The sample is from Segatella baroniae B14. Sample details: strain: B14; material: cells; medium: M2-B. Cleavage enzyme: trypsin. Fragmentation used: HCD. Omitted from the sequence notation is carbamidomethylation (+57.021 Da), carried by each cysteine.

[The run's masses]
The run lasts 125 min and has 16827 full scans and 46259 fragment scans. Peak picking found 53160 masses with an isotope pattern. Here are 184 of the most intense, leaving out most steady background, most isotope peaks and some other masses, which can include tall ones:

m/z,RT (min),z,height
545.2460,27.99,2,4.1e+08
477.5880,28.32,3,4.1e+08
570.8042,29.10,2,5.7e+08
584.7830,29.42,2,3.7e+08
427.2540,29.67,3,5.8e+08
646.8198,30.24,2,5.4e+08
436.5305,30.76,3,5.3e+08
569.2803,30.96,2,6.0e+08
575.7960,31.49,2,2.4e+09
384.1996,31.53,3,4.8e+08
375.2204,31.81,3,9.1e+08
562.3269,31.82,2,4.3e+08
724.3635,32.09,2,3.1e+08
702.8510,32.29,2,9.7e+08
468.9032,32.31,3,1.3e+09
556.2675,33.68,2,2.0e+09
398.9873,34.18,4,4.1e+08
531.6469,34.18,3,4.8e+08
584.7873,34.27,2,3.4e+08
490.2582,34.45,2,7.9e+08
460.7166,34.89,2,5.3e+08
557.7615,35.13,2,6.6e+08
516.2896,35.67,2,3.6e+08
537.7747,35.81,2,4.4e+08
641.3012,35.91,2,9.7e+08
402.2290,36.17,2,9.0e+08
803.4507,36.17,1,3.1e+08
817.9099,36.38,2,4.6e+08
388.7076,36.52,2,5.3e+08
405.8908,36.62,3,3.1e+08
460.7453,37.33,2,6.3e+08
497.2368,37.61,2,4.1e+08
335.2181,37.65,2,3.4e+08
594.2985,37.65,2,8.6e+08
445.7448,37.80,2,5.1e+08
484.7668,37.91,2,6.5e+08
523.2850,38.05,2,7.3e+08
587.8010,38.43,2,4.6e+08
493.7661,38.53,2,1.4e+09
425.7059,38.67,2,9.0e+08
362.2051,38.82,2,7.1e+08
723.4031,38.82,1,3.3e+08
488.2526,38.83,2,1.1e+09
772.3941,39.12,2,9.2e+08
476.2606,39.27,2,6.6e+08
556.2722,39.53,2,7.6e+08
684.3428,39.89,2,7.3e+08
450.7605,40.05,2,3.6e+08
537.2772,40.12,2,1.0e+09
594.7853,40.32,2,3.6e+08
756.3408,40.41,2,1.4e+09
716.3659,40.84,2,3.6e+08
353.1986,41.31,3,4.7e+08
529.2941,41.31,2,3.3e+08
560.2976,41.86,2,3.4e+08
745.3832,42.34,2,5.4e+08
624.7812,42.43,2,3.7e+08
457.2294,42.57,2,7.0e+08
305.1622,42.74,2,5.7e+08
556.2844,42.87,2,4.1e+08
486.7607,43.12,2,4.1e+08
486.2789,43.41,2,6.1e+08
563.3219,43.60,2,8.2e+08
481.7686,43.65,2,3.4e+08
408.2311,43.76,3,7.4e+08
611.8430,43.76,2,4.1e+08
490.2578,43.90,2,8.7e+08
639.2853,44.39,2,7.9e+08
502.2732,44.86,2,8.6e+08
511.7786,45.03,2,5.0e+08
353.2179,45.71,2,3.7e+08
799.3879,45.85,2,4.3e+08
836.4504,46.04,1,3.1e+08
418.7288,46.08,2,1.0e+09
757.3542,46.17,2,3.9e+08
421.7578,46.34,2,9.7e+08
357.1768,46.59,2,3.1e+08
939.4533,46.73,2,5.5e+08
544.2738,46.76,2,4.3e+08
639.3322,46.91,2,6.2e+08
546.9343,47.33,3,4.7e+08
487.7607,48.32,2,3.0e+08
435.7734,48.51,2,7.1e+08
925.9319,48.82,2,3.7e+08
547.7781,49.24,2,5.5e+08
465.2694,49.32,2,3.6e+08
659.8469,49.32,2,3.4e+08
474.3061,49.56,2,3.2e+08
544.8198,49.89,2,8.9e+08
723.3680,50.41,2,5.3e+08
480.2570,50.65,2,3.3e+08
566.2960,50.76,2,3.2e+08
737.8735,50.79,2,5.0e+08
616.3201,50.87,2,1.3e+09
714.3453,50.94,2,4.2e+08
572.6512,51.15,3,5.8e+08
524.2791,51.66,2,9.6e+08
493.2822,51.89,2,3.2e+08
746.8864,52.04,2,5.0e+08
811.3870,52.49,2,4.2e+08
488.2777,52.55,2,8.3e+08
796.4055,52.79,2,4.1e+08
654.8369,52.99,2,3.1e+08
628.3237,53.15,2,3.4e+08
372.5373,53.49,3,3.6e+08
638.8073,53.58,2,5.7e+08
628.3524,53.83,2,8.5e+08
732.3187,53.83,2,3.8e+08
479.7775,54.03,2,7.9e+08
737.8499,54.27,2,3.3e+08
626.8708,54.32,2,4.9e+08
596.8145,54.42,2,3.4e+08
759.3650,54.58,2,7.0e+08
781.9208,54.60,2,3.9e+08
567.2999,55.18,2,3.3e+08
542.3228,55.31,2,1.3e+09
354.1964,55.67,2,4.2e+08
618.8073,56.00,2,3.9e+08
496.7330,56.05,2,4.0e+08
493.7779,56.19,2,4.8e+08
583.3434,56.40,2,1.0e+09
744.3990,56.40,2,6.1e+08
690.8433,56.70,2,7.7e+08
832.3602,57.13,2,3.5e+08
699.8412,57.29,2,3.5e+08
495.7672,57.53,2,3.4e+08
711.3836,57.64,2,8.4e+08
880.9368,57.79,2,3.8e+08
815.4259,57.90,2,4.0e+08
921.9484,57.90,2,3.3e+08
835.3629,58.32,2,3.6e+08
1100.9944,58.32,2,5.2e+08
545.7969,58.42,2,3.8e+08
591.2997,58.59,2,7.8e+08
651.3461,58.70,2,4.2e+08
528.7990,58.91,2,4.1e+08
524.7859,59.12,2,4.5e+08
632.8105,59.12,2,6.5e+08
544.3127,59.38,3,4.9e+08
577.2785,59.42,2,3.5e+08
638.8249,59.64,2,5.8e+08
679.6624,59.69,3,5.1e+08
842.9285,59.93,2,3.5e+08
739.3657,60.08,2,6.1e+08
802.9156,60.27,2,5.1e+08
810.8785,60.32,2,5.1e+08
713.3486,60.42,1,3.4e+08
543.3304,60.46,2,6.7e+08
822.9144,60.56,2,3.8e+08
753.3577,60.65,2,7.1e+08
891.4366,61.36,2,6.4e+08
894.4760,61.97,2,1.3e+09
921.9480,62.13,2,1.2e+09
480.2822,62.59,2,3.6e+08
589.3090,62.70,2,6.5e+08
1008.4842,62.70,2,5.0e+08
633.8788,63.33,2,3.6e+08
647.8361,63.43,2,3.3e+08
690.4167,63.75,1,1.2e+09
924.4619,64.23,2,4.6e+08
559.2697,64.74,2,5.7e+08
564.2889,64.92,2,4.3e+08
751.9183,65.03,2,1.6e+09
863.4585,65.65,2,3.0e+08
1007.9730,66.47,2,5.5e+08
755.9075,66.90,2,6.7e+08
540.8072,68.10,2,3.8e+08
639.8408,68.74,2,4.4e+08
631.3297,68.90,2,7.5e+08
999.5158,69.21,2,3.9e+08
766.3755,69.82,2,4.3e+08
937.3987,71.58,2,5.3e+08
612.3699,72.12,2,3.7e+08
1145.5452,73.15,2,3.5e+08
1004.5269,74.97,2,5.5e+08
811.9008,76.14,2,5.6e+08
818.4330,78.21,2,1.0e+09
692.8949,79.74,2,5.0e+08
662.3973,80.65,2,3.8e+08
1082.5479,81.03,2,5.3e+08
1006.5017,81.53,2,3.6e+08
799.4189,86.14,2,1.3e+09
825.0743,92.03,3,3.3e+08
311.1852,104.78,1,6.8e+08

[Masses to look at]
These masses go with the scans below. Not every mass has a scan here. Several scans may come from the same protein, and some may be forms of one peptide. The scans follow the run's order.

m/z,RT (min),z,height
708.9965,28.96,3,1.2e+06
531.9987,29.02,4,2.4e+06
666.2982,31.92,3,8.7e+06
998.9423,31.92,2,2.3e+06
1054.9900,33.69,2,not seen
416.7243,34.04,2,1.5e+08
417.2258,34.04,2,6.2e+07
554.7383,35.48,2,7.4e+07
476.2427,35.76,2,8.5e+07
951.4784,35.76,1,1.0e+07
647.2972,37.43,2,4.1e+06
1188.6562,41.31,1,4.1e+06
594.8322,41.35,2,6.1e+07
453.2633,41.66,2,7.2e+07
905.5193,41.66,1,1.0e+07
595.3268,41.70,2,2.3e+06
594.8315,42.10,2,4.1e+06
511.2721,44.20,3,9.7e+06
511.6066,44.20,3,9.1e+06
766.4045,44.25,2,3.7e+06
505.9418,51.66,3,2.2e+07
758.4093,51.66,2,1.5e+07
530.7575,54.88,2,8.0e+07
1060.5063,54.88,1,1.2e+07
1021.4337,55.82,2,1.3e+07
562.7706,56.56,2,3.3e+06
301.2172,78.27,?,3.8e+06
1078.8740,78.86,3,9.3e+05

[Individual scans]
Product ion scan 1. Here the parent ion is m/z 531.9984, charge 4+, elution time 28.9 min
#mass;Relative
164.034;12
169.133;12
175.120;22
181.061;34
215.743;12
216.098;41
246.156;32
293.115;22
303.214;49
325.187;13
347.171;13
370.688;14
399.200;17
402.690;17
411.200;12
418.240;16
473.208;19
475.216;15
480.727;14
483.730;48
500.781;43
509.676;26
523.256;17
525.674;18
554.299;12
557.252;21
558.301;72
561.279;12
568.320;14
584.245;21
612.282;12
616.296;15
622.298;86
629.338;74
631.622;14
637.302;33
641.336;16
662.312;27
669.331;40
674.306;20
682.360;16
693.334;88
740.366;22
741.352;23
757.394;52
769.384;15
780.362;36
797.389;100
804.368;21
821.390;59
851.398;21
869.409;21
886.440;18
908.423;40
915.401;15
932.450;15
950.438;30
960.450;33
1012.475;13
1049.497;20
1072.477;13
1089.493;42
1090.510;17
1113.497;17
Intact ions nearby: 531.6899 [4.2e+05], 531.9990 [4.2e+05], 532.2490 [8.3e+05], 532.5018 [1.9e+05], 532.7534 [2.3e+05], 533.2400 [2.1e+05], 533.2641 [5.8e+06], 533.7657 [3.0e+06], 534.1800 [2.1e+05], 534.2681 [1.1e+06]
Annotated peaks: y2+ +RK = 303.214, y3+ +D = 418.240, y5+ +GM[Oxidation] = 622.298, y6+ +A = 693.334, y6++ = 347.171, y7+ +Q = 821.390, y7++ = 411.200, y8+ +E = 950.438, y9+ +Y = 1113.497, y9++ = 557.252, y13++ = 797.389, y16+++ +DNS = 637.302, b2+ +SQ = 216.098, b9+ = 1012.475, y5-CH4SO+ = 558.301, y6-CH4SO+ = 629.338, y7-CH4SO+ = 757.394, y7-NH3+ = 804.368, y7-NH3++ = 402.690, y8-CH4SO+ = 886.440, y9-CH4SO+ = 1049.497, y10-H2O++ = 612.282, int PVQ = 325.187, int DNSR = 473.208
Top hit: SQDNSRPVQYEQAGM[Oxidation]DRK - 0.99

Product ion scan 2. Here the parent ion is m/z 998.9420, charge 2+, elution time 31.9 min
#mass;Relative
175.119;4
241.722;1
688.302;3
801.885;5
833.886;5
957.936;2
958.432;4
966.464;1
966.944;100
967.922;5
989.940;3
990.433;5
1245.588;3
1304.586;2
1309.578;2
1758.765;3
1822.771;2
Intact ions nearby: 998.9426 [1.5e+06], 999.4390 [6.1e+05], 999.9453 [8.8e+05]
Annotated peaks: y1+ +R = 175.119, y11+ = 1309.578, y14++ +NSR = 833.886, b6+ = 688.302, b11+ = 1304.586, b16+ = 1822.771, y11-CH4SO+ = 1245.588, y14-CH4SO++ = 801.885, b16-CH4SO+ = 1758.765, precursor-CH4SO++ = 966.944, precursor-H2O++ = 989.940, precursor-NH3++ = 990.433
Top hit: SQDNSRPVQYEQAGM[Oxidation]DR - 0.90

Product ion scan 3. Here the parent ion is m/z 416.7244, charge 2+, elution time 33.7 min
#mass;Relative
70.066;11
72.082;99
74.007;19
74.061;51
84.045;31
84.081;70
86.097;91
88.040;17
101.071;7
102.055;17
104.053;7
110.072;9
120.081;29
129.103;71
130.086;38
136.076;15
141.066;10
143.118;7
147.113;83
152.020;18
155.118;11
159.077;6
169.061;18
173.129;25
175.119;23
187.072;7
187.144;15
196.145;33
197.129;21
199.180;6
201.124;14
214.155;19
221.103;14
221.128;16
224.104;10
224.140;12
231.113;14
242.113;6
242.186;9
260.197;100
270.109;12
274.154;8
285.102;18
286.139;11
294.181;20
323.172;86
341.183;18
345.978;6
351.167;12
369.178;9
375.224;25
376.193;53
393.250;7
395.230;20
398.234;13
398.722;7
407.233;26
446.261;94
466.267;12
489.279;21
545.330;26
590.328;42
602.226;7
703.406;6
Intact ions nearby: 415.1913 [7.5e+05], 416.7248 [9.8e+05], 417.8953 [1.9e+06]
Annotated peaks: y1+ +K = 147.113, y2+ +L = 260.197, y3+ +D = 375.224, y4+ +A = 446.261, y5+ +V = 545.330, y7+ +GT = 703.406, b2+ +EG = 187.072, y1-H2O+ = 129.103, y1-NH3+ = 130.086, y2-H2O+ = 242.186, b2-H2O+ = 169.061, b3-H2O+ = 270.109, b4-H2O+ = 369.178, a1+ = 102.055, a2+ = 159.077, int VAD = 286.139, imm(V) = 72.082, imm(T) = 74.061, imm(E-H2O) = 84.045, imm(K-NH3) = 84.081, imm(L/I) = 86.097, imm(D) = 88.040
Top hit: EGTVADLK - 0.99

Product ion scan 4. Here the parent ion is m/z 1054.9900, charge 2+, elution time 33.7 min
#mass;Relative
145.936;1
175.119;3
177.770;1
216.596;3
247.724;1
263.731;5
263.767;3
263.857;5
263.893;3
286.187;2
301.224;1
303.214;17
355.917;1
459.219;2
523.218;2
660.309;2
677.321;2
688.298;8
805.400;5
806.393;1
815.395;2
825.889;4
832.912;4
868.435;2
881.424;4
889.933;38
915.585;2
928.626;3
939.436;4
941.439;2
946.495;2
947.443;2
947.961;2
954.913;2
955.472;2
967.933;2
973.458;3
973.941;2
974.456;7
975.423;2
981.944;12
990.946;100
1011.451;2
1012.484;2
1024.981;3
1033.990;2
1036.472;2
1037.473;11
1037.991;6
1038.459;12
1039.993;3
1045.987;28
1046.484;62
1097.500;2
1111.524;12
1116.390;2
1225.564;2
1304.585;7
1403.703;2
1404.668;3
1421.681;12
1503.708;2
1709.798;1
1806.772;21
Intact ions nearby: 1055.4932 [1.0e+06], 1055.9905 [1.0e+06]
Relative to scan 1, the neutral mass is about 16.00 Da lighter. Shared peaks include scan 1's b9+ and y2+. Shifted by that mass: that scan's y7+ to 805.400, y9+ to 1097.500.
Annotated peaks: y2+ +RK = 303.214, y7+ = 805.400, y9+ +YE = 1097.500, y10+ +Q = 1225.564, y12+ +PV = 1421.681, y14++ +SR = 832.912, y15++ +N = 889.933, y16++ +D = 947.443, b6+ = 688.298, b9+ +PVQ = 1012.484, b11+ +YE = 1304.585, b16+ = 1806.772, b17++ +R = 981.944, y2-NH3+ = 286.187, y6-NH3+ = 660.309, y12-NH3+ = 1404.668, y15-NH3++ = 881.424, precursor-H2O++ = 1045.987, precursor-NH3++ = 1046.484
Top hit: SQDNSRPVQYEQAGMDRK - 0.99

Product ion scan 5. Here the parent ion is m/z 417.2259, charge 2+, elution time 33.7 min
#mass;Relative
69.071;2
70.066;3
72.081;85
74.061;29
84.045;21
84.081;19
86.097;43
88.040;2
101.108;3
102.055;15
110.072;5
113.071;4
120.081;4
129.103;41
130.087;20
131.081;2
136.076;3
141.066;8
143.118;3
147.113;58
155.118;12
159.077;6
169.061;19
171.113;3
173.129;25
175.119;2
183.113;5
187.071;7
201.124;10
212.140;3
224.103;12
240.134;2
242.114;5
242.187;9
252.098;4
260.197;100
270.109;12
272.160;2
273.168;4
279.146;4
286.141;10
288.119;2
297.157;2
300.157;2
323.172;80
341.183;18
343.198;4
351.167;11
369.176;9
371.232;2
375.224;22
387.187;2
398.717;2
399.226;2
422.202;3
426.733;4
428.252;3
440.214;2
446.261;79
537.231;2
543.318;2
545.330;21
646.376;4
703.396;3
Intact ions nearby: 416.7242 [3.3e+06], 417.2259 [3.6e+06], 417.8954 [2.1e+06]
Annotated peaks: y1+ +K = 147.113, y2+ +L = 260.197, y3+ +D = 375.224, y4+ +A = 446.261, y5+ +V = 545.330, y5++ = 273.168, y6+ +T = 646.376, y7+ +G = 703.396, b2+ +EG = 187.071, b3+ +T = 288.119, b4+ +V = 387.187, y1-H2O+ = 129.103, y1-NH3+ = 130.087, y2-H2O+ = 242.187, y4-H2O+ = 428.252, y7-H2O++ = 343.198, b2-H2O+ = 169.061, b3-H2O+ = 270.109, b4-H2O+ = 369.176, b5-H2O+ = 440.214, a1+ = 102.055, a2+ = 159.077, int VA-CO = 143.118, int VA = 171.113, int TV-CO = 173.129, int TV-H2O = 183.113, int TV = 201.124, int TVA = 272.160, int VAD = 286.141, int ADL = 300.157, int VADL = 399.226, imm(V) = 72.081, imm(T) = 74.061, imm(E-H2O) = 84.045, imm(K-NH3) = 84.081, imm(L/I) = 86.097, imm(D) = 88.040, imm(K) = 101.108
Top hit: EGTVADLK with an M+1 precursor - 0.99

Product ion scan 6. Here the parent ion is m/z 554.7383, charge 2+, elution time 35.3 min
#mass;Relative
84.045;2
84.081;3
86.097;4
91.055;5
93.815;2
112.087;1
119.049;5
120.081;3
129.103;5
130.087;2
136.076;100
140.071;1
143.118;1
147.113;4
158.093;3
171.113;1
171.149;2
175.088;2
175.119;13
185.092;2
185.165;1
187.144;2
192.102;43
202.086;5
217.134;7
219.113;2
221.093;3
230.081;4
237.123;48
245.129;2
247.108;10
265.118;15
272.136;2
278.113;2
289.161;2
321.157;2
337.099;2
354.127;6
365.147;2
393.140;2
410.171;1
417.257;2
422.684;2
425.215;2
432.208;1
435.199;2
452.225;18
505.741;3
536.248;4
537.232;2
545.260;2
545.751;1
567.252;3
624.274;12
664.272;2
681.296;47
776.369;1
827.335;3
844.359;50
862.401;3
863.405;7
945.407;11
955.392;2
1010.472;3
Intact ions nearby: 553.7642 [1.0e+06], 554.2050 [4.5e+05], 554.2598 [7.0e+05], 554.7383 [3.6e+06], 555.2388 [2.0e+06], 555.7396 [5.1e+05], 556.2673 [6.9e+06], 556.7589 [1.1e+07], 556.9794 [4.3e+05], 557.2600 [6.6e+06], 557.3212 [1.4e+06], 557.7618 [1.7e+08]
Annotated peaks: y1+ +R = 175.119, y2+ +N = 289.161, y3+ +Y = 452.225, y4+ +D = 567.252, y5+ +G = 624.274, y6+ +G = 681.296, y7+ +Y = 844.359, y7++ = 422.684, y8+ +T = 945.407, b2+ +YT = 265.118, y1-NH3+ = 158.093, y2-NH3+ = 272.136, y3-NH3+ = 435.199, y6-NH3+ = 664.272, y7-NH3+ = 827.335, b2-H2O+ = 247.108, b3-H2O+ = 410.171, a2+ = 237.123, int YG = 221.093, int YN = 278.113, int DYN = 393.140, imm(R-NH3) = 112.087, imm(Y) = 136.076
Top hit: YTYGGDYNR - 0.99

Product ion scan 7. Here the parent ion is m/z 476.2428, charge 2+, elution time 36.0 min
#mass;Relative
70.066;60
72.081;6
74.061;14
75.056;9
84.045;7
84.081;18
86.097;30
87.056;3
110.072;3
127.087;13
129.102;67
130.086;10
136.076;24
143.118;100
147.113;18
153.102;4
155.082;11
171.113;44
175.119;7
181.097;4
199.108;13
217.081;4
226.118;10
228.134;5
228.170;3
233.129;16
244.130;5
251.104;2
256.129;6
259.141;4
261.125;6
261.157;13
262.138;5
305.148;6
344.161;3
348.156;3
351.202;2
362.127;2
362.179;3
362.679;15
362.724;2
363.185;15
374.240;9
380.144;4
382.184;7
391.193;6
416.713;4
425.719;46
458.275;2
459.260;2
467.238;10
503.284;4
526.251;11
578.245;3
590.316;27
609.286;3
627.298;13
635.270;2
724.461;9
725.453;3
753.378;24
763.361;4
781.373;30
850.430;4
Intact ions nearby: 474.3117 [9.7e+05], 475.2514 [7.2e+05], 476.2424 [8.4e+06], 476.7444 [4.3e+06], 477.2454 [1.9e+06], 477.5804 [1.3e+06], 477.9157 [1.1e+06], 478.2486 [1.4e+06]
Annotated peaks: y1+ +K = 147.113, y2+ +N = 261.157, y3+ +L = 374.240, y4+ +E = 503.284, y5+ +S = 590.316, y6+ +Y = 753.378, y7+ +P = 850.430, y7++ = 425.719, b2+ +TP = 199.108, b5+ +YSE = 578.245, y1-H2O+ = 129.102, y1-NH3+ = 130.086, y2-NH3+ = 244.130, y7-H2O++ = 416.713, b2-H2O+ = 181.097, b3-H2O+ = 344.161, a1+ = 74.061, a2+ = 171.113, precursor-H2O++ = 467.238, int SE = 217.081, int LN = 228.134, int PY-CO = 233.129, int YS = 251.104, int PY = 261.125, int PYS = 348.156, int YSE = 380.144, imm(P) = 70.066, imm(E-H2O) = 84.045, imm(K-NH3) = 84.081, imm(L/I) = 86.097, imm(N) = 87.056, imm(Y) = 136.076
Top hit: TPYSELNK - 0.99

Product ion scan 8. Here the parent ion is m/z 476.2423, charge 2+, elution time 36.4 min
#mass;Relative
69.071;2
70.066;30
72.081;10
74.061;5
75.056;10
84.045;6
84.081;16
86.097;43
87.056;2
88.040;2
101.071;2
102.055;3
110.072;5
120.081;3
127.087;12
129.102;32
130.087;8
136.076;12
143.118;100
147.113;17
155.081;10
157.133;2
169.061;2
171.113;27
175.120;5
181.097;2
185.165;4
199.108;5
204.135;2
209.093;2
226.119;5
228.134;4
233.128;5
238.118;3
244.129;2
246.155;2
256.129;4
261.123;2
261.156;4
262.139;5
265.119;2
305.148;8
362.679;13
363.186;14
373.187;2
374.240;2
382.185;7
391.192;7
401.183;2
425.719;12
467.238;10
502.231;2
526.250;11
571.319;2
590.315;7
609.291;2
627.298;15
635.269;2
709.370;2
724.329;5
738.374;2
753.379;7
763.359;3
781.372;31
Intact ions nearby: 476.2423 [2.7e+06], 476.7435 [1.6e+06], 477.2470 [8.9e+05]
Same precursor as scan 7 and at about the same time. Shared peaks include that scan's b2+, y1+, y2+, y3+, y5+, y6+ and y7++.
Annotated peaks: y1+ +K = 147.113, y2+ +N = 261.156, y3+ +L = 374.240, y5+ +SE = 590.315, y6+ +Y = 753.379, y7++ +P = 425.719, b2+ +TP = 199.108, y1-H2O+ = 129.102, y1-NH3+ = 130.087, y2-NH3+ = 244.129, b2-H2O+ = 181.097, a1+ = 74.061, a2+ = 171.113, precursor-H2O++ = 467.238, imm(P) = 70.066, imm(E-H2O) = 84.045, imm(K-NH3) = 84.081, imm(L/I) = 86.097, imm(N) = 87.056, imm(E) = 102.055, imm(Y) = 136.076
Top hit: TPYSELNK - 0.95
Likely interfering peptide: GIGPTYTDK (2+, m/z 476.24): b3+ = 228.134, y2+ = 262.139, y3+ = 363.186, y4+ = 526.250, y5+ = 627.298, y7+ = 781.372

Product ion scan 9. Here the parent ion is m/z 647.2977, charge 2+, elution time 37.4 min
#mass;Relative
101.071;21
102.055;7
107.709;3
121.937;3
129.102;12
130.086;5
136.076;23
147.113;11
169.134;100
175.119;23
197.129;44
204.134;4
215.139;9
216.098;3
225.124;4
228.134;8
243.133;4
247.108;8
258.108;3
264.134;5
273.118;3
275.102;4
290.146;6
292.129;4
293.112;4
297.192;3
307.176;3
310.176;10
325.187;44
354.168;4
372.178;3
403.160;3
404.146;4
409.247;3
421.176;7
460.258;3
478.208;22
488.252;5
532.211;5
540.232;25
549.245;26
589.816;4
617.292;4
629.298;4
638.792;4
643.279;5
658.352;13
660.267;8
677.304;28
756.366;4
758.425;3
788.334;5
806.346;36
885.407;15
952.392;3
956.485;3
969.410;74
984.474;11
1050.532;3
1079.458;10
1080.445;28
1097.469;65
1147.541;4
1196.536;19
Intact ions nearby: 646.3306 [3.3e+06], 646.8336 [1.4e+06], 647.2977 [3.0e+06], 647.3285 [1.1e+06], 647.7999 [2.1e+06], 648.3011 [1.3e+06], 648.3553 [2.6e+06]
Annotated peaks: y1+ +R = 175.119, y2+ +D = 290.146, y4+ +GM = 478.208, y5+ +A = 549.245, y6+ +Q = 677.304, y7+ +E = 806.346, y8+ +Y = 969.410, y9+ +Q = 1097.469, y10+ +V = 1196.536, b2+ +PV = 197.129, b3+ +Q = 325.187, b4+ +Y = 488.252, b5+ +E = 617.292, y2-NH3+ = 273.118, y7-H2O+ = 788.334, y8-NH3+ = 952.392, y9-H2O+ = 1079.458, y9-NH3+ = 1080.445, y9-H2O++ = 540.232, b3-H2O+ = 307.176, a2+ = 169.134, a3+ = 297.192, a4+ = 460.258, int VQ = 228.134, int EQ = 258.108, int QY-CO = 264.134, int YE-H2O = 275.102, int QY = 292.129, int YE = 293.112, imm(Q) = 101.071, imm(E) = 102.055, imm(Y) = 136.076
Top hit: PVQYEQAGMDR - 0.99

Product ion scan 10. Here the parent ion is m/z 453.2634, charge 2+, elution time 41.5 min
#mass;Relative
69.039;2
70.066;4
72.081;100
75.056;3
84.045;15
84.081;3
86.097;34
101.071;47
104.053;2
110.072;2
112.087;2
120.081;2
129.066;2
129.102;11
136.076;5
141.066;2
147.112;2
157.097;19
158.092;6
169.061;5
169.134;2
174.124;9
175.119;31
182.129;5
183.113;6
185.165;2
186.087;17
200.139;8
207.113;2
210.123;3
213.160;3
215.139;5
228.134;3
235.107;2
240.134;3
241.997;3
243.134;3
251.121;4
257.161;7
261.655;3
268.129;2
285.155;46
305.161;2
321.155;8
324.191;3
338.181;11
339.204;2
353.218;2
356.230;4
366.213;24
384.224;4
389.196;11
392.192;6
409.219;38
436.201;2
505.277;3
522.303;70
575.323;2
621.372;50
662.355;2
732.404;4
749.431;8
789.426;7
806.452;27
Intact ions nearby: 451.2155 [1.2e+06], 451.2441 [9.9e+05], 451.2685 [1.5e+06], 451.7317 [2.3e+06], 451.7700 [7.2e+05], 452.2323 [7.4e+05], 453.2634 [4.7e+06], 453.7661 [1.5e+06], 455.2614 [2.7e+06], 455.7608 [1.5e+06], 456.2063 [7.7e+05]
Annotated peaks: y1+ +R = 175.119, y2+ +Y = 338.181, y3+ +A = 409.219, y4+ +I = 522.303, y4++ = 261.655, y5+ +V = 621.372, y6+ +Q = 749.431, y7+ +G = 806.452, b2+ +VG = 157.097, b3+ +Q = 285.155, b4+ +V = 384.224, y1-NH3+ = 158.092, y2-NH3+ = 321.155, y3-NH3+ = 392.192, y4-NH3+ = 505.277, y6-NH3+ = 732.404, y7-NH3+ = 789.426, b3-NH3+ = 268.129, b4-H2O+ = 366.213, a2+ = 129.102, a3+ = 257.161, a4+ = 356.230, int VI-CO = 185.165, int GQ = 186.087, int QV-CO = 200.139, int AY-CO = 207.113, int VI = 213.160, int QV = 228.134, int AY = 235.107, imm(V) = 72.081, imm(Q-NH3) = 84.045, imm(L/I) = 86.097, imm(Q) = 101.071, imm(R-NH3) = 112.087, imm(Y) = 136.076
Top hit: VGQVIAYR - 0.99

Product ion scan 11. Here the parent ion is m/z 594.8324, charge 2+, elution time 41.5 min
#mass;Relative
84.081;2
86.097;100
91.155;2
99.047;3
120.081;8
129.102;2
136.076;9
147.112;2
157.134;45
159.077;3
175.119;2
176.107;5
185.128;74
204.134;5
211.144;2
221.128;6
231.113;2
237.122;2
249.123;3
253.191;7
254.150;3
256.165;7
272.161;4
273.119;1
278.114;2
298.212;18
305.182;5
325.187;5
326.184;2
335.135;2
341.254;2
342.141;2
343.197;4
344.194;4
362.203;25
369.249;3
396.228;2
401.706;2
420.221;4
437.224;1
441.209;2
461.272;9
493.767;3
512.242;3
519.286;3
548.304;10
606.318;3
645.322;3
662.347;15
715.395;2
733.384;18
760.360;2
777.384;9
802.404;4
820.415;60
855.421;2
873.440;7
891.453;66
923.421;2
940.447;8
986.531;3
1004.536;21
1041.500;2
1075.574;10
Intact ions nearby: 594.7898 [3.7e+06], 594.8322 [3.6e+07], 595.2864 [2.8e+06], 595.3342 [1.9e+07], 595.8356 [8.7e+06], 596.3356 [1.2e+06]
Annotated peaks: y1+ +K = 147.112, y2+ +G = 204.134, y3+ +T = 305.182, y4+ +G = 362.203, y5+ +V = 461.272, y6+ +S = 548.304, y7+ +N = 662.347, y8+ +A = 733.384, y9+ +S = 820.415, y10+ +A = 891.453, y11+ +I = 1004.536, y12+ +A = 1075.574, b2+ +IA = 185.128, b3+ +I = 298.212, b4+ +A = 369.249, y1-H2O+ = 129.102, y4-H2O+ = 344.194, y7-NH3+ = 645.322, y9-H2O+ = 802.404, y9-H2O++ = 401.706, y10-H2O+ = 873.440, y10-H2O++ = 437.224, y11-H2O+ = 986.531, y11-H2O++ = 493.767, a2+ = 157.134, a4+ = 341.254, int AS = 159.077, int IAS-H2O = 254.150, int AIA = 256.165, int IAS = 272.161, int SAN = 273.119, int AIAS = 343.197, imm(K-NH3) = 84.081, imm(L/I) = 86.097
Top hit: IAIASANSVGTGK - 0.99
Likely interfering peptide: FTYNGSVSASR (2+, m/z 594.78): y1+ = 175.119, b2+ = 249.123, y4+ = 420.221, y5+ = 519.286, y6+ = 606.318, y8+ = 777.384, y9+ = 940.447, y10+ = 1041.500

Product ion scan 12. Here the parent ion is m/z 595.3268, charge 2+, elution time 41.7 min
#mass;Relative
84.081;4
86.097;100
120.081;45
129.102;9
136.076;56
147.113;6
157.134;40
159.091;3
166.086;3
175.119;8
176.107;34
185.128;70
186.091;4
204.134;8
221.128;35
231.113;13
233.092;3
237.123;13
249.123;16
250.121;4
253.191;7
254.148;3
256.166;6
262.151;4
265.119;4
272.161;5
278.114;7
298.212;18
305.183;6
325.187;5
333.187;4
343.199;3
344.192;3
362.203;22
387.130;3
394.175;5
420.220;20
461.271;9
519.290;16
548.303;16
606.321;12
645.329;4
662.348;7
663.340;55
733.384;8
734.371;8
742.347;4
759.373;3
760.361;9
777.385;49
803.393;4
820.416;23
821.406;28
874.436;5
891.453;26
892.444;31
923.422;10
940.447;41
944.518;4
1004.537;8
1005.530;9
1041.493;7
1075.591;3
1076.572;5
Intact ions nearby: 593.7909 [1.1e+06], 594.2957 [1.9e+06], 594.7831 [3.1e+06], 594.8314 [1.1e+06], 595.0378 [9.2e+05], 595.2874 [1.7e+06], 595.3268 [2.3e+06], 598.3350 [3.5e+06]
Compared with scan 11, the neutral mass is about 0.99 Da heavier. Recurring here: that scan's b2+, b3+, y1+, y2+, y3+, y4+, y5+ and y6+. Moved by the same mass: that scan's y7+ to 663.340, y8+ to 734.371, y9+ to 821.406, y10+ to 892.444, y11+ to 1005.530.
Annotated peaks: y1+ +K = 147.113, y2+ +G = 204.134, y3+ +T = 305.183, y4+ +G = 362.203, y5+ +V = 461.271, y6+ +S = 548.303, y7+ +N[Deamidated] = 663.340, y8+ +A = 734.371, y9+ +S = 821.406, y10+ +A = 892.444, y11+ +I = 1005.530, y12+ +A = 1076.572, b2+ +IA = 185.128, b3+ +I = 298.212, y1-H2O+ = 129.102, y4-H2O+ = 344.192, y7-H2O+ = 645.329, y9-H2O+ = 803.393, y10-H2O+ = 874.436, a2+ = 157.134, int IAS-H2O = 254.148, int AIA = 256.166, int IAS = 272.161, int AIAS = 343.199, imm(K-NH3) = 84.081, imm(L/I) = 86.097
Top hit: IAIASAN[Deamidated]SVGTGK - 0.85 / IAIASANSVGTGK with an M+1 precursor - 0.05
The extra dalton could be deamidation or an isotope peak.

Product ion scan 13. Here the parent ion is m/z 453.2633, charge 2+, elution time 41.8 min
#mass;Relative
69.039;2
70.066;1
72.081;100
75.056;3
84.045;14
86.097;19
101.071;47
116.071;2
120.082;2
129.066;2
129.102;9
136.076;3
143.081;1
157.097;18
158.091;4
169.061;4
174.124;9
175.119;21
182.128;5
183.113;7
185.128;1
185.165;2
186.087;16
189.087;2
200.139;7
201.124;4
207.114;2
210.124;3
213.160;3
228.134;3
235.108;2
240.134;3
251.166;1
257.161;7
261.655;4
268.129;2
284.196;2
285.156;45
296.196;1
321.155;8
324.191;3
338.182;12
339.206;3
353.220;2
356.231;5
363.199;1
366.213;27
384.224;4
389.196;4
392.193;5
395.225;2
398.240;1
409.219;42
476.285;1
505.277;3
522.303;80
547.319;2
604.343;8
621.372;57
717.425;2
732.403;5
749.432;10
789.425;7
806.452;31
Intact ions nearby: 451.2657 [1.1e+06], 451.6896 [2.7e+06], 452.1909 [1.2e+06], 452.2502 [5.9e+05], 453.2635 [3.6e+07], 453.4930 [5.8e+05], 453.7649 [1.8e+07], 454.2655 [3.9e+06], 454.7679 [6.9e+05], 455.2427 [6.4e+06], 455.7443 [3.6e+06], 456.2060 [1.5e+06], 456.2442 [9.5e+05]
The same precursor as scan 10 and at about the same time. The peaks in common include that scan's y1+, y2+, y3+, y4+, y4++, y5+, y6+ and y7+.
Annotated peaks: y1+ +R = 175.119, y2+ +Y = 338.182, y3+ +A = 409.219, y4+ +I = 522.303, y4++ = 261.655, y5+ +V = 621.372, y6+ +Q = 749.432, y7+ +G = 806.452, b2+ +VG = 157.097, b3+ +Q = 285.156, b4+ +V = 384.224, y1-NH3+ = 158.091, y2-NH3+ = 321.155, y3-NH3+ = 392.193, y4-NH3+ = 505.277, y5-NH3+ = 604.343, y6-NH3+ = 732.403, y7-NH3+ = 789.425, b3-NH3+ = 268.129, b4-H2O+ = 366.213, a2+ = 129.102, a3+ = 257.161, a4+ = 356.231, int IA = 185.128, int VI-CO = 185.165, int GQ = 186.087, int QV-CO = 200.139, int AY-CO = 207.114, int VI = 213.160, int QV = 228.134, int AY = 235.108, int VIA = 284.196, int GQVI = 398.240, imm(V) = 72.081, imm(Q-NH3) = 84.045, imm(L/I) = 86.097, imm(Q) = 101.071, imm(Y) = 136.076
Top hit: VGQVIAYR - 0.99

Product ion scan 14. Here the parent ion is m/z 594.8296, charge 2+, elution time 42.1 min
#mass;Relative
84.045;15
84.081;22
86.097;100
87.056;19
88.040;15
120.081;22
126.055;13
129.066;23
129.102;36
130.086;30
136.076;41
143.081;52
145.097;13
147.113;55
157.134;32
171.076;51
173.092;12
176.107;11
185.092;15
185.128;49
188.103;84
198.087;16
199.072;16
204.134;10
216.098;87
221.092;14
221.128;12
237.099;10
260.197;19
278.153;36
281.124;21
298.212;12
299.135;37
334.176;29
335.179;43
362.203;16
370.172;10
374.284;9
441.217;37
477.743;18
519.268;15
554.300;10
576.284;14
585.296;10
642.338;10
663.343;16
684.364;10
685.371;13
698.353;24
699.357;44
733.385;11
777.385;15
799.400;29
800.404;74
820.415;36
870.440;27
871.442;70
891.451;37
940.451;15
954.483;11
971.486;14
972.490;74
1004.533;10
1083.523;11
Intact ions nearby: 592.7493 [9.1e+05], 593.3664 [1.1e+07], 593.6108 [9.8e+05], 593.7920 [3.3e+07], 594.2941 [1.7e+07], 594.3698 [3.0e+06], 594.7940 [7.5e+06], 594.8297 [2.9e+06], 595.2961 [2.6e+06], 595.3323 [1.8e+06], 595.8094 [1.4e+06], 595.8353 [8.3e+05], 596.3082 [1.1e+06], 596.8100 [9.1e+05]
The same precursor as scan 11. Recurring here: scan 11's b3+, y1+, y2+, y4+, y8+, y9+, y10+ and y11+.
Annotated peaks: y1+ +K = 147.113, y2+ +G = 204.134, y4+ +GT = 362.203, y8+ = 733.385, y9+ +S = 820.415, y10+ +A = 891.451, y11+ +I = 1004.533, b2+ +IA = 185.128, b3+ +I = 298.212, y1-H2O+ = 129.102, y1-NH3+ = 130.086, a2+ = 157.134, imm(K-NH3) = 84.081, imm(L/I) = 86.097, imm(N) = 87.056
Top hit: IAIASANSVGTGK - 0.99
Likely interfering peptide: NTTATGSLYMK (2+, m/z 593.79): b2+ = 216.098, y2+ = 278.153, y3+ = 441.217, y4+ = 554.300, y6+ = 698.353, y7+ = 799.400, y8+ = 870.440, y9+ = 971.486

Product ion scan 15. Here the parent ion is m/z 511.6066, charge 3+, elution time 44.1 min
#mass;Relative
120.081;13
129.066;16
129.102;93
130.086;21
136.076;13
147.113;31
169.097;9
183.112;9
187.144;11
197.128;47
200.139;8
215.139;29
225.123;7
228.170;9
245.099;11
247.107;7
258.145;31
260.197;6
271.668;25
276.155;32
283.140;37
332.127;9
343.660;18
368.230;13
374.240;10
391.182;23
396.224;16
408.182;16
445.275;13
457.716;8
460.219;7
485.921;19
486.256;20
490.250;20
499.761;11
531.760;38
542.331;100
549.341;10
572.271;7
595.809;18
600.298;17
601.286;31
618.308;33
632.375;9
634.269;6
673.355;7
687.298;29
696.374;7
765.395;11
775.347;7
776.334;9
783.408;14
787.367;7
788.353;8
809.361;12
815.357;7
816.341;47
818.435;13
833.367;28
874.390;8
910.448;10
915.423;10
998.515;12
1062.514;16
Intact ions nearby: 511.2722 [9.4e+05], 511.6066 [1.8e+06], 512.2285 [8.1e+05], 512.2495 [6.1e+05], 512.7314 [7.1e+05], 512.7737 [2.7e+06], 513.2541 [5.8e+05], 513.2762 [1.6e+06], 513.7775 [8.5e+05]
Annotated peaks: y1+ +K = 147.113, y2+ +E = 276.155, y3+ +D = 391.182, y4+ +V = 490.250, y5+ +Q = 618.308, y9+ = 1062.514, y9++ = 531.760, y10++ +K = 595.809, y1-H2O+ = 129.102, y1-NH3+ = 130.086, y2-H2O+ = 258.145, y5-H2O+ = 600.298, y5-NH3+ = 601.286, y9-CH4SO+ = 998.515, y9-CH4SO++ = 499.761, b2-H2O+ = 225.123, b5-H2O+ = 549.341, b6-H2O+ = 696.374, b7-H2O+ = 783.408, a2+ = 215.139, int PM[Oxidation]S = 332.127, int KPM[Oxidation]S = 460.219
Top hit: EIVKPM[Oxidation]SIQVDEK with an M+1 precursor - 0.98

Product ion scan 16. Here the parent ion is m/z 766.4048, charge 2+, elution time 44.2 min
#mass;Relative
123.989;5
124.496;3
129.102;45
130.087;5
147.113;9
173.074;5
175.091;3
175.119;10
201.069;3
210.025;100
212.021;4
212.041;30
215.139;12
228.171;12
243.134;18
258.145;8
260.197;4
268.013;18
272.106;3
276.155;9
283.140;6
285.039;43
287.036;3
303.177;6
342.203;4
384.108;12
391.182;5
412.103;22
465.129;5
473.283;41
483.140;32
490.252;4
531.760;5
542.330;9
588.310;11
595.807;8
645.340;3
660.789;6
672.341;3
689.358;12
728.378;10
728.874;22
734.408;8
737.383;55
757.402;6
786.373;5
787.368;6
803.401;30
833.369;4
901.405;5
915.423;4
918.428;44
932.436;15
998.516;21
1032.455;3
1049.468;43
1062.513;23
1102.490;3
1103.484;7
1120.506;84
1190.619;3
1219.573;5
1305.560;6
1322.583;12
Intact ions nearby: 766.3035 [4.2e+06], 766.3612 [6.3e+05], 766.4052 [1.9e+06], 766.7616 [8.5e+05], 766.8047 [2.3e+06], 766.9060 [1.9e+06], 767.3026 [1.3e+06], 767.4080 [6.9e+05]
Annotated peaks: y1+ +K = 147.113, y2+ +E = 276.155, y3+ +D = 391.182, y4+ +V = 490.252, y9+ = 1062.513, y9++ = 531.760, y10+ +K = 1190.619, y10++ = 595.807, y11++ +V = 645.340, b2+ +EI = 243.134, b3+ +V = 342.203, y1-H2O+ = 129.102, y1-NH3+ = 130.087, y2-H2O+ = 258.145, y9-CH4SO+ = 998.516, a2+ = 215.139, precursor-CH4SO++ = 734.408, precursor-H2O++ = 757.402
Top hit: EIVKPM[Oxidation]SIQVDEK - 0.90

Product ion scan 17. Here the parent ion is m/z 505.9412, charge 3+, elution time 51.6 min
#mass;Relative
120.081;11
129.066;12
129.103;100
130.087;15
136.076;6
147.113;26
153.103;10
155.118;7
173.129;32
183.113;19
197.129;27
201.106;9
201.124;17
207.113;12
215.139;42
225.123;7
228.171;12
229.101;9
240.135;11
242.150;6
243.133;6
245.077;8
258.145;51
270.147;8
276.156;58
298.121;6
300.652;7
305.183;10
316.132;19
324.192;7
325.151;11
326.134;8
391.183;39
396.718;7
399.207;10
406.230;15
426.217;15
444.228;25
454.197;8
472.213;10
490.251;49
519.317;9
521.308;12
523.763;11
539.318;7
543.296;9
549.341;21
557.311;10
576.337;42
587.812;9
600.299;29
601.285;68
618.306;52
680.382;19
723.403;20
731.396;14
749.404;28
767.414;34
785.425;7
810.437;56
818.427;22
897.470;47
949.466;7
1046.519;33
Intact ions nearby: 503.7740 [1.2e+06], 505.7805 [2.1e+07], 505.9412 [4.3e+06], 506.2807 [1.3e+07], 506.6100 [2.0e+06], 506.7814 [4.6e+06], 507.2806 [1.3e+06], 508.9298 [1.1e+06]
Against scan 16, the neutral mass is about 15.99 Da lighter. Shared peaks include scan 16's b2+, y1+, y2+, y3+ and y4+. Moved by the same mass, divided by the ion's charge: that scan's y9+ to 1046.519, y9++ to 523.763, y10++ to 587.812.
Annotated peaks: y1+ +K = 147.113, y2+ +E = 276.156, y3+ +D = 391.183, y4+ +V = 490.251, y5+ +Q = 618.306, y6+ +I = 731.396, y7+ +S = 818.427, y8+ +M = 949.466, y9+ +P = 1046.519, y9++ = 523.763, y10++ +K = 587.812, b2+ +EI = 243.133, b7+ = 785.425, y1-H2O+ = 129.103, y1-NH3+ = 130.087, y2-H2O+ = 258.145, y5-H2O+ = 600.299, y5-NH3+ = 601.285, y5-H2O++ = 300.652, b2-H2O+ = 225.123, b3-H2O+ = 324.192, b5-H2O+ = 549.341, b6-H2O+ = 680.382, b7-H2O+ = 767.414, a2+ = 215.139, int PM-CO = 201.106, int VK = 228.171, int PM = 229.101, int IQ = 242.150, int DE = 245.077, int PMS-H2O = 298.121, int PMS = 316.132, int KPMS = 444.228
Top hit: EIVKPMSIQVDEK - 0.99
Likely interfering peptide: LSSFGLTSAK (2+, m/z 505.78): b2+ = 201.124, y3+ = 305.183, y4+ = 406.230, y5+ = 519.317, y6+ = 576.337, y7+ = 723.403, y8+ = 810.437, y9+ = 897.470

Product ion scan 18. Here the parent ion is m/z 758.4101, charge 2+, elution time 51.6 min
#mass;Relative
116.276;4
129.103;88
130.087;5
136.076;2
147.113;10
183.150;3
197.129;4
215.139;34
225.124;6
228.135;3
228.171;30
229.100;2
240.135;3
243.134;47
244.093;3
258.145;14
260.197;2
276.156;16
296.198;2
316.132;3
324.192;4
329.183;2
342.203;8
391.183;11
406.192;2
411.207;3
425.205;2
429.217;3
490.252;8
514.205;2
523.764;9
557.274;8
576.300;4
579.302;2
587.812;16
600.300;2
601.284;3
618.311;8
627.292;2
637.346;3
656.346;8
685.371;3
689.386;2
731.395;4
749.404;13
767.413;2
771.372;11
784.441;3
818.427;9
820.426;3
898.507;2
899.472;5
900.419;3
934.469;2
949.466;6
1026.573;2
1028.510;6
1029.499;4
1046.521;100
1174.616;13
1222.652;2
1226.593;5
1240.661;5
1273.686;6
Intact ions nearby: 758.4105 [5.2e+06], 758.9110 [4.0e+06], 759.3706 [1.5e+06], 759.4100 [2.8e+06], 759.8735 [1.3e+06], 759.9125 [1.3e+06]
The same neutral mass as scan 17, at another charge and at about the same time. The peaks in common include that scan's y4+, y5+, y6+, y7+, y8+, y9+, y9++ and y10++.
Annotated peaks: y1+ +K = 147.113, y2+ +E = 276.156, y3+ +D = 391.183, y4+ +V = 490.252, y5+ +Q = 618.311, y6+ +I = 731.395, y7+ +S = 818.427, y8+ +M = 949.466, y9+ +P = 1046.521, y9++ = 523.764, y10+ +K = 1174.616, y10++ = 587.812, y11+ +V = 1273.686, y11++ = 637.346, b2+ +EI = 243.134, b3+ +V = 342.203, b8+ = 898.507, b9+ +Q = 1026.573, b11+ +VD = 1240.661, y1-H2O+ = 129.103, y1-NH3+ = 130.087, y2-H2O+ = 258.145, y5-H2O+ = 600.300, y5-NH3+ = 601.284, y9-H2O+ = 1028.510, y9-NH3+ = 1029.499, y10-NH3++ = 579.302, y12-NH3++ = 685.371, b2-H2O+ = 225.124, b3-H2O+ = 324.192, b7-H2O+ = 767.413, b11-H2O+ = 1222.652, a2+ = 215.139, precursor-H2O++ = 749.404, int QV = 228.135, int VK = 228.171, int PM = 229.100, int PMS = 316.132, int SIQ = 329.183, int PMSI = 429.217, int PMSIQ = 557.274, int PMSIQV = 656.346
Top hit: EIVKPMSIQVDEK - 0.99

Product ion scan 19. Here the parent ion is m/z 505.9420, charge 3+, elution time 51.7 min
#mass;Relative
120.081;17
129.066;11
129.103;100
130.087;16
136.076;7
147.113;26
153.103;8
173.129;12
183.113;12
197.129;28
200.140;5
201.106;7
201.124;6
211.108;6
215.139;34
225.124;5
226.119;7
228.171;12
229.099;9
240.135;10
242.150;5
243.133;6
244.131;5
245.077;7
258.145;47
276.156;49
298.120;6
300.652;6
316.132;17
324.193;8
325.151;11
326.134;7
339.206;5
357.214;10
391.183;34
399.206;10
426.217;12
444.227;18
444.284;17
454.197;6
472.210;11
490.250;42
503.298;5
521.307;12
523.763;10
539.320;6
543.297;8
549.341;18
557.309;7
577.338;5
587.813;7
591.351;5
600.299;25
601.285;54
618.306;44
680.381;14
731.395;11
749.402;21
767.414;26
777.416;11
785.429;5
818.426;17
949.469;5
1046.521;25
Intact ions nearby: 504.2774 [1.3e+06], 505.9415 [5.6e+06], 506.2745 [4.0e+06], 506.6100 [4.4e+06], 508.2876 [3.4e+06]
Same neutral mass as scan 18, at another charge and at about the same time. Recurring here: scan 18's y4+, y5+, y6+, y7+, y8+, y9+, y9++ and y10++.
Annotated peaks: y1+ +K = 147.113, y2+ +E = 276.156, y3+ +D = 391.183, y4+ +V = 490.250, y5+ +Q = 618.306, y6+ +I = 731.395, y7+ +S = 818.426, y8+ +M = 949.469, y9+ +P = 1046.521, y9++ = 523.763, y10++ +K = 587.813, b2+ +EI = 243.133, b7+ = 785.429, y1-H2O+ = 129.103, y1-NH3+ = 130.087, y2-H2O+ = 258.145, y5-H2O+ = 600.299, y5-NH3+ = 601.285, y5-H2O++ = 300.652, b2-H2O+ = 225.124, b3-H2O+ = 324.193, b5-H2O+ = 549.341, b6-H2O+ = 680.381, b7-H2O+ = 767.414, a2+ = 215.139, int SI-CO = 173.129, int SI-H2O = 183.113, int PM-CO = 201.106, int SI = 201.124, int VK = 228.171, int PM = 229.099, int IQ = 242.150, int DE = 245.077, int PMS-H2O = 298.120, int PMS = 316.132, int KPMS = 444.227
Top hit: EIVKPMSIQVDEK - 0.99

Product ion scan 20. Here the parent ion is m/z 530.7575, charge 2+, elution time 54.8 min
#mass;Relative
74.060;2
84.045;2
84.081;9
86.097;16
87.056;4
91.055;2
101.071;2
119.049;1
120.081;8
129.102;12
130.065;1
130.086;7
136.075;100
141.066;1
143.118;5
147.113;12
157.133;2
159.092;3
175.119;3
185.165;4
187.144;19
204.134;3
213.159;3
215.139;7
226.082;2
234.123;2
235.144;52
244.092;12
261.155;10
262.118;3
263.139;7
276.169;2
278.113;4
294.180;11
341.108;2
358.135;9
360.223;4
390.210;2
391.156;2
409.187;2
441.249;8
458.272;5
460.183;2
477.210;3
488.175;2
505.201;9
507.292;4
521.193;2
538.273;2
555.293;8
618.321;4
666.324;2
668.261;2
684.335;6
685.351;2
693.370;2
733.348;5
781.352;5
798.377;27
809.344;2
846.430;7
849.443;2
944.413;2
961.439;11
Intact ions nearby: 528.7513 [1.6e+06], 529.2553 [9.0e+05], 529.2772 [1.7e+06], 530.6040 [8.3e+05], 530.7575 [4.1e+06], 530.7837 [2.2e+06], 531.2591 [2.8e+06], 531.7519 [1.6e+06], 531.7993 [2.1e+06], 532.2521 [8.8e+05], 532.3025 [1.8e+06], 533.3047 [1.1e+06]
Annotated peaks: y1+ +K = 147.113, y2+ +F = 294.180, y3+ +F = 441.249, y4+ +N = 555.293, y5+ +E = 684.335, y6+ +N = 798.377, y7+ +Y = 961.439, b2+ +VY = 263.139, y1-H2O+ = 129.102, y1-NH3+ = 130.086, y2-H2O+ = 276.169, y5-H2O+ = 666.324, y6-NH3+ = 781.352, y7-NH3+ = 944.413, a2+ = 235.144, int NE-H2O = 226.082, int NF-CO = 234.123, int NE = 244.092, int NF = 262.118, int YN = 278.113, int NEN = 358.135, int NFF = 409.187, int NENF = 505.201, imm(E-H2O) = 84.045, imm(K-NH3) = 84.081, imm(N) = 87.056, imm(F) = 120.081, imm(Y) = 136.075
Top hit: VYNENFFK - 0.99
Likely interfering peptide: TLLDIDNTR (2+, m/z 530.78): y1+ = 175.119, b2+ = 215.139, y3+ = 390.210, y5+ = 618.321, y6+ = 733.348, y7+ = 846.430

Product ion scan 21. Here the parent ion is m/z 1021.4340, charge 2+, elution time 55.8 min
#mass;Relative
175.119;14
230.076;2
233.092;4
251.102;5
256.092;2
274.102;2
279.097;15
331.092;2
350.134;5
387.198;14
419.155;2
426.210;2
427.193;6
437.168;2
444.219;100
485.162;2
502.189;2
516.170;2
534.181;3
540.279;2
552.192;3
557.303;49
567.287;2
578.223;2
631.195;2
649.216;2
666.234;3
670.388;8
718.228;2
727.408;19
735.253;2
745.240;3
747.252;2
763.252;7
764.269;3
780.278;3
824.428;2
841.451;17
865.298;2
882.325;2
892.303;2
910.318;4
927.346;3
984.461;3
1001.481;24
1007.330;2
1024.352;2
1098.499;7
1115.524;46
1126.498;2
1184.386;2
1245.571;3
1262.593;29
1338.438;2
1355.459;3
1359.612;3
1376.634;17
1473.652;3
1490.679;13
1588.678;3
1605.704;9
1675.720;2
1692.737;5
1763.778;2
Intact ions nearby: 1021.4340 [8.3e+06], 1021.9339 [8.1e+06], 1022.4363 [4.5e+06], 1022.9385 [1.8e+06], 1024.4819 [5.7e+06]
Annotated peaks: y1+ +R = 175.119, y3+ +PD = 387.198, y4+ +G = 444.219, y5+ +I = 557.303, y6+ +I = 670.388, y7+ +G = 727.408, y8+ +N = 841.451, y9+ +C = 1001.481, y10+ +N = 1115.524, y11+ +F = 1262.593, y12+ +N = 1376.634, y13+ +N = 1490.679, y14+ +D = 1605.704, y15+ +S = 1692.737, y16+ +A = 1763.778, b2+ +YD = 279.097, b3+ +A = 350.134, b4+ +S = 437.168, b5+ +D = 552.192, b6+ +N = 666.234, b7+ +N = 780.278, b8+ +F = 927.346, y4-H2O+ = 426.210, y4-NH3+ = 427.193, y5-NH3+ = 540.279, y8-NH3+ = 824.428, y9-NH3+ = 984.461, y10-NH3+ = 1098.499, y11-NH3+ = 1245.571, y12-NH3+ = 1359.612, y13-NH3+ = 1473.652, y14-NH3+ = 1588.678, y15-NH3+ = 1675.720, b4-H2O+ = 419.155, b5-H2O+ = 534.181, b7-NH3+ = 763.252, b8-NH3+ = 910.318, b10-NH3+ = 1184.386, b12-NH3+ = 1355.459, a2+ = 251.102, int DN = 230.076, int DAS-H2O = 256.092, int DAS = 274.102
Top hit: YDASDNNFNCNGIIGPDR - 0.99

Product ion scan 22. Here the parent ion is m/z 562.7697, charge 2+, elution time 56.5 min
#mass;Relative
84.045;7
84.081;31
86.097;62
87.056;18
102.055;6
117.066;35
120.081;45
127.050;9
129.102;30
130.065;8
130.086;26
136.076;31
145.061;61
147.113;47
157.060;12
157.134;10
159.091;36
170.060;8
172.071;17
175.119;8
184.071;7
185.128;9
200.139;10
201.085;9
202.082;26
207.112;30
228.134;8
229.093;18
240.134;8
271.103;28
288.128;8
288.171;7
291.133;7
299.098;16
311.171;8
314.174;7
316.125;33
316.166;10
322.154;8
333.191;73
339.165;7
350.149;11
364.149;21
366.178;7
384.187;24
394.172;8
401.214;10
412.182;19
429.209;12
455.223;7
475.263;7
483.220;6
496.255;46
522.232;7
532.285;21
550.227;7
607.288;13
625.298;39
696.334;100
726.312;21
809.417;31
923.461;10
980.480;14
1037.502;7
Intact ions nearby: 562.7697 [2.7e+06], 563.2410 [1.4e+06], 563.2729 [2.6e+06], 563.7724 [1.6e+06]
Annotated peaks: y1+ +K = 147.113, y2+ +W = 333.191, y3+ +Y = 496.255, y4+ +E = 625.298, y5+ +A = 696.334, y6+ +L = 809.417, y7+ +N = 923.461, y8+ +G = 980.480, y9+ +G = 1037.502, b2+ +SG = 145.061, b3+ +G = 202.082, b4+ +N = 316.125, b5+ +L = 429.209, y1-H2O+ = 129.102, y1-NH3+ = 130.086, y2-NH3+ = 316.166, y4-H2O+ = 607.288, b2-H2O+ = 127.050, b3-H2O+ = 184.071, b4-NH3+ = 299.098, b5-NH3+ = 412.182, b6-NH3+ = 483.220, a2+ = 117.066, a4+ = 288.128, a5+ = 401.214, int LA-CO = 157.134, int GN = 172.071, int LA = 185.128, int NL-CO = 200.139, int AE = 201.085, int NL = 228.134, int GGN = 229.093, int YW-CO = 322.154, int YW = 350.149, int AEY = 364.149, int AEYW = 550.227, imm(E-H2O) = 84.045, imm(K-NH3) = 84.081, imm(L/I) = 86.097, imm(N) = 87.056, imm(E) = 102.055, imm(Y) = 136.076, imm(W) = 159.091
Top hit: SGGNLAEYWK - 0.99

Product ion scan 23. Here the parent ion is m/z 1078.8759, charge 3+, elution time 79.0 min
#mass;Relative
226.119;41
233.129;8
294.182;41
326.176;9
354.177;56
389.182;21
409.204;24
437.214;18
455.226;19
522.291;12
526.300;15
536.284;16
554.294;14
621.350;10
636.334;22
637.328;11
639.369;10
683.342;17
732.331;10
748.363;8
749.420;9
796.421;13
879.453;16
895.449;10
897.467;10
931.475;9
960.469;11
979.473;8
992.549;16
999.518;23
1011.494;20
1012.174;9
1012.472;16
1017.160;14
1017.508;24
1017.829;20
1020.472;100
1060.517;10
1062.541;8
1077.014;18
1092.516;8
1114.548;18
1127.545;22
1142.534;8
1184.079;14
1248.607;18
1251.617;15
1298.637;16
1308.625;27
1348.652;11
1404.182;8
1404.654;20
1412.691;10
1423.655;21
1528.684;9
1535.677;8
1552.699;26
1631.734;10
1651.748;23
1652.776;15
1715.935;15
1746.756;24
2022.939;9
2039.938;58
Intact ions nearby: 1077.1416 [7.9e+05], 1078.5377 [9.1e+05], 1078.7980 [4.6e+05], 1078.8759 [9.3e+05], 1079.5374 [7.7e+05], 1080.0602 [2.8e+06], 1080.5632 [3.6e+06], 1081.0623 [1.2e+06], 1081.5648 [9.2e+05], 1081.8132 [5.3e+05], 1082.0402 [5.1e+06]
Annotated peaks: y2+ +FK = 294.182, y3+ +D = 409.204, y4+ +I = 522.291, y5+ +N = 636.334, y6+ +L = 749.420, y8+ +SY = 999.518, y9+ +D = 1114.548, y10+ +H = 1251.617, y11+ +G = 1308.625, y12+ +D = 1423.655, y13+ +E = 1552.699, y14+ +V = 1651.748, y17+ +PYQ = 2039.938, y17++ = 1020.472, y18++ +L = 1077.014, y19++ +T = 1127.545, y20++ +L = 1184.079, y21++ +E = 1248.607, y23++ +TV = 1348.652, y24++ +Q = 1412.691, y26+++ +PQ = 1017.160, y7-NH3+ = 895.449, y13-NH3+ = 1535.677, y17-NH3+ = 2022.939, b25-H2O++ = 1404.182, int PQ = 226.119, int PQQ = 354.177, int PYQ = 389.182, int PQQT = 455.226, int PQQTV = 554.294
Top hit: IAPQQTVELTLPYQVEDGHDSYLNIDFK with an M+1 precursor - 0.98

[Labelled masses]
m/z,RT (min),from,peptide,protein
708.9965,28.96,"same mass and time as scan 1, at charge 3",SQDNSRPVQYEQAGM[Oxidation]DRK,Beta-galactosidase (D8DW02)
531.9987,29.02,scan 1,SQDNSRPVQYEQAGM[Oxidation]DRK,Beta-galactosidase (D8DW02)
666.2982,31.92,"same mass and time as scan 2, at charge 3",SQDNSRPVQYEQAGM[Oxidation]DR,Beta-galactosidase (D8DW02)
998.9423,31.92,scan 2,SQDNSRPVQYEQAGM[Oxidation]DR,Beta-galactosidase (D8DW02)
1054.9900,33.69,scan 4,SQDNSRPVQYEQAGMDRK,Beta-galactosidase (D8DW02)
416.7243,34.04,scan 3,EGTVADLK,Beta-galactosidase (D8DW02)
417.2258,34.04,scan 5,EGTVADLK with an M+1 precursor,Beta-galactosidase (D8DW02)
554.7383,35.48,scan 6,YTYGGDYNR,Beta-galactosidase (D8DW02)
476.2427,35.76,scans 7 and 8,TPYSELNK,Beta-galactosidase (D8DW02)
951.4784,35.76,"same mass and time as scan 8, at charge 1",TPYSELNK,Beta-galactosidase (D8DW02)
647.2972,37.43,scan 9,PVQYEQAGMDR,Beta-galactosidase (D8DW02)
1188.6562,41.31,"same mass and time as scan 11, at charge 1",IAIASANSVGTGK,Beta-galactosidase (D8DW02)
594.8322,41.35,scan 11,IAIASANSVGTGK,Beta-galactosidase (D8DW02)
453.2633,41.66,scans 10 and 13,VGQVIAYR,Beta-galactosidase (D8DW02)
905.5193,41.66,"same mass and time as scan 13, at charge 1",VGQVIAYR,Beta-galactosidase (D8DW02)
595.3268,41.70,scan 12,IAIASAN[Deamidated]SVGTGK,Beta-galactosidase (D8DW02)
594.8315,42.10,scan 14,IAIASANSVGTGK,Beta-galactosidase (D8DW02)
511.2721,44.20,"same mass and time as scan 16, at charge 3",EIVKPM[Oxidation]SIQVDEK,Beta-galactosidase (D8DW02)
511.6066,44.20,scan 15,EIVKPM[Oxidation]SIQVDEK with an M+1 precursor,Beta-galactosidase (D8DW02)
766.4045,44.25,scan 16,EIVKPM[Oxidation]SIQVDEK,Beta-galactosidase (D8DW02)
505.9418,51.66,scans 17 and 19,EIVKPMSIQVDEK,Beta-galactosidase (D8DW02)
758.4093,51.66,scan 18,EIVKPMSIQVDEK,Beta-galactosidase (D8DW02)
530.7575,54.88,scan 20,VYNENFFK,Beta-galactosidase (D8DW02)
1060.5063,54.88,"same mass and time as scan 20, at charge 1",VYNENFFK,Beta-galactosidase (D8DW02)
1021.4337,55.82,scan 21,YDASDNNFNCNGIIGPDR,Beta-galactosidase (D8DW02)
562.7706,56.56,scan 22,SGGNLAEYWK,Beta-galactosidase (D8DW02)
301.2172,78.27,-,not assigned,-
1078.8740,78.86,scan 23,IAPQQTVELTLPYQVEDGHDSYLNIDFK with an M+1 precursor,Beta-galactosidase (D8DW02)

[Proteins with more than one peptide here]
- Scans 1, 2, 3, 4, 5, 6, 7, 8, 9, 10, 11, 12, 13, 14, 15, 16, 17, 18, 19, 20, 21, 22 and 23: 13 peptides of Beta-galactosidase (PBR_1723, D8DW02, Segatella baroniae). These scans cover residues 498-515, 555-564, 588-608, 611-637, 667-674, 694-729, 739-746 and 755-767 of its 1064 residues.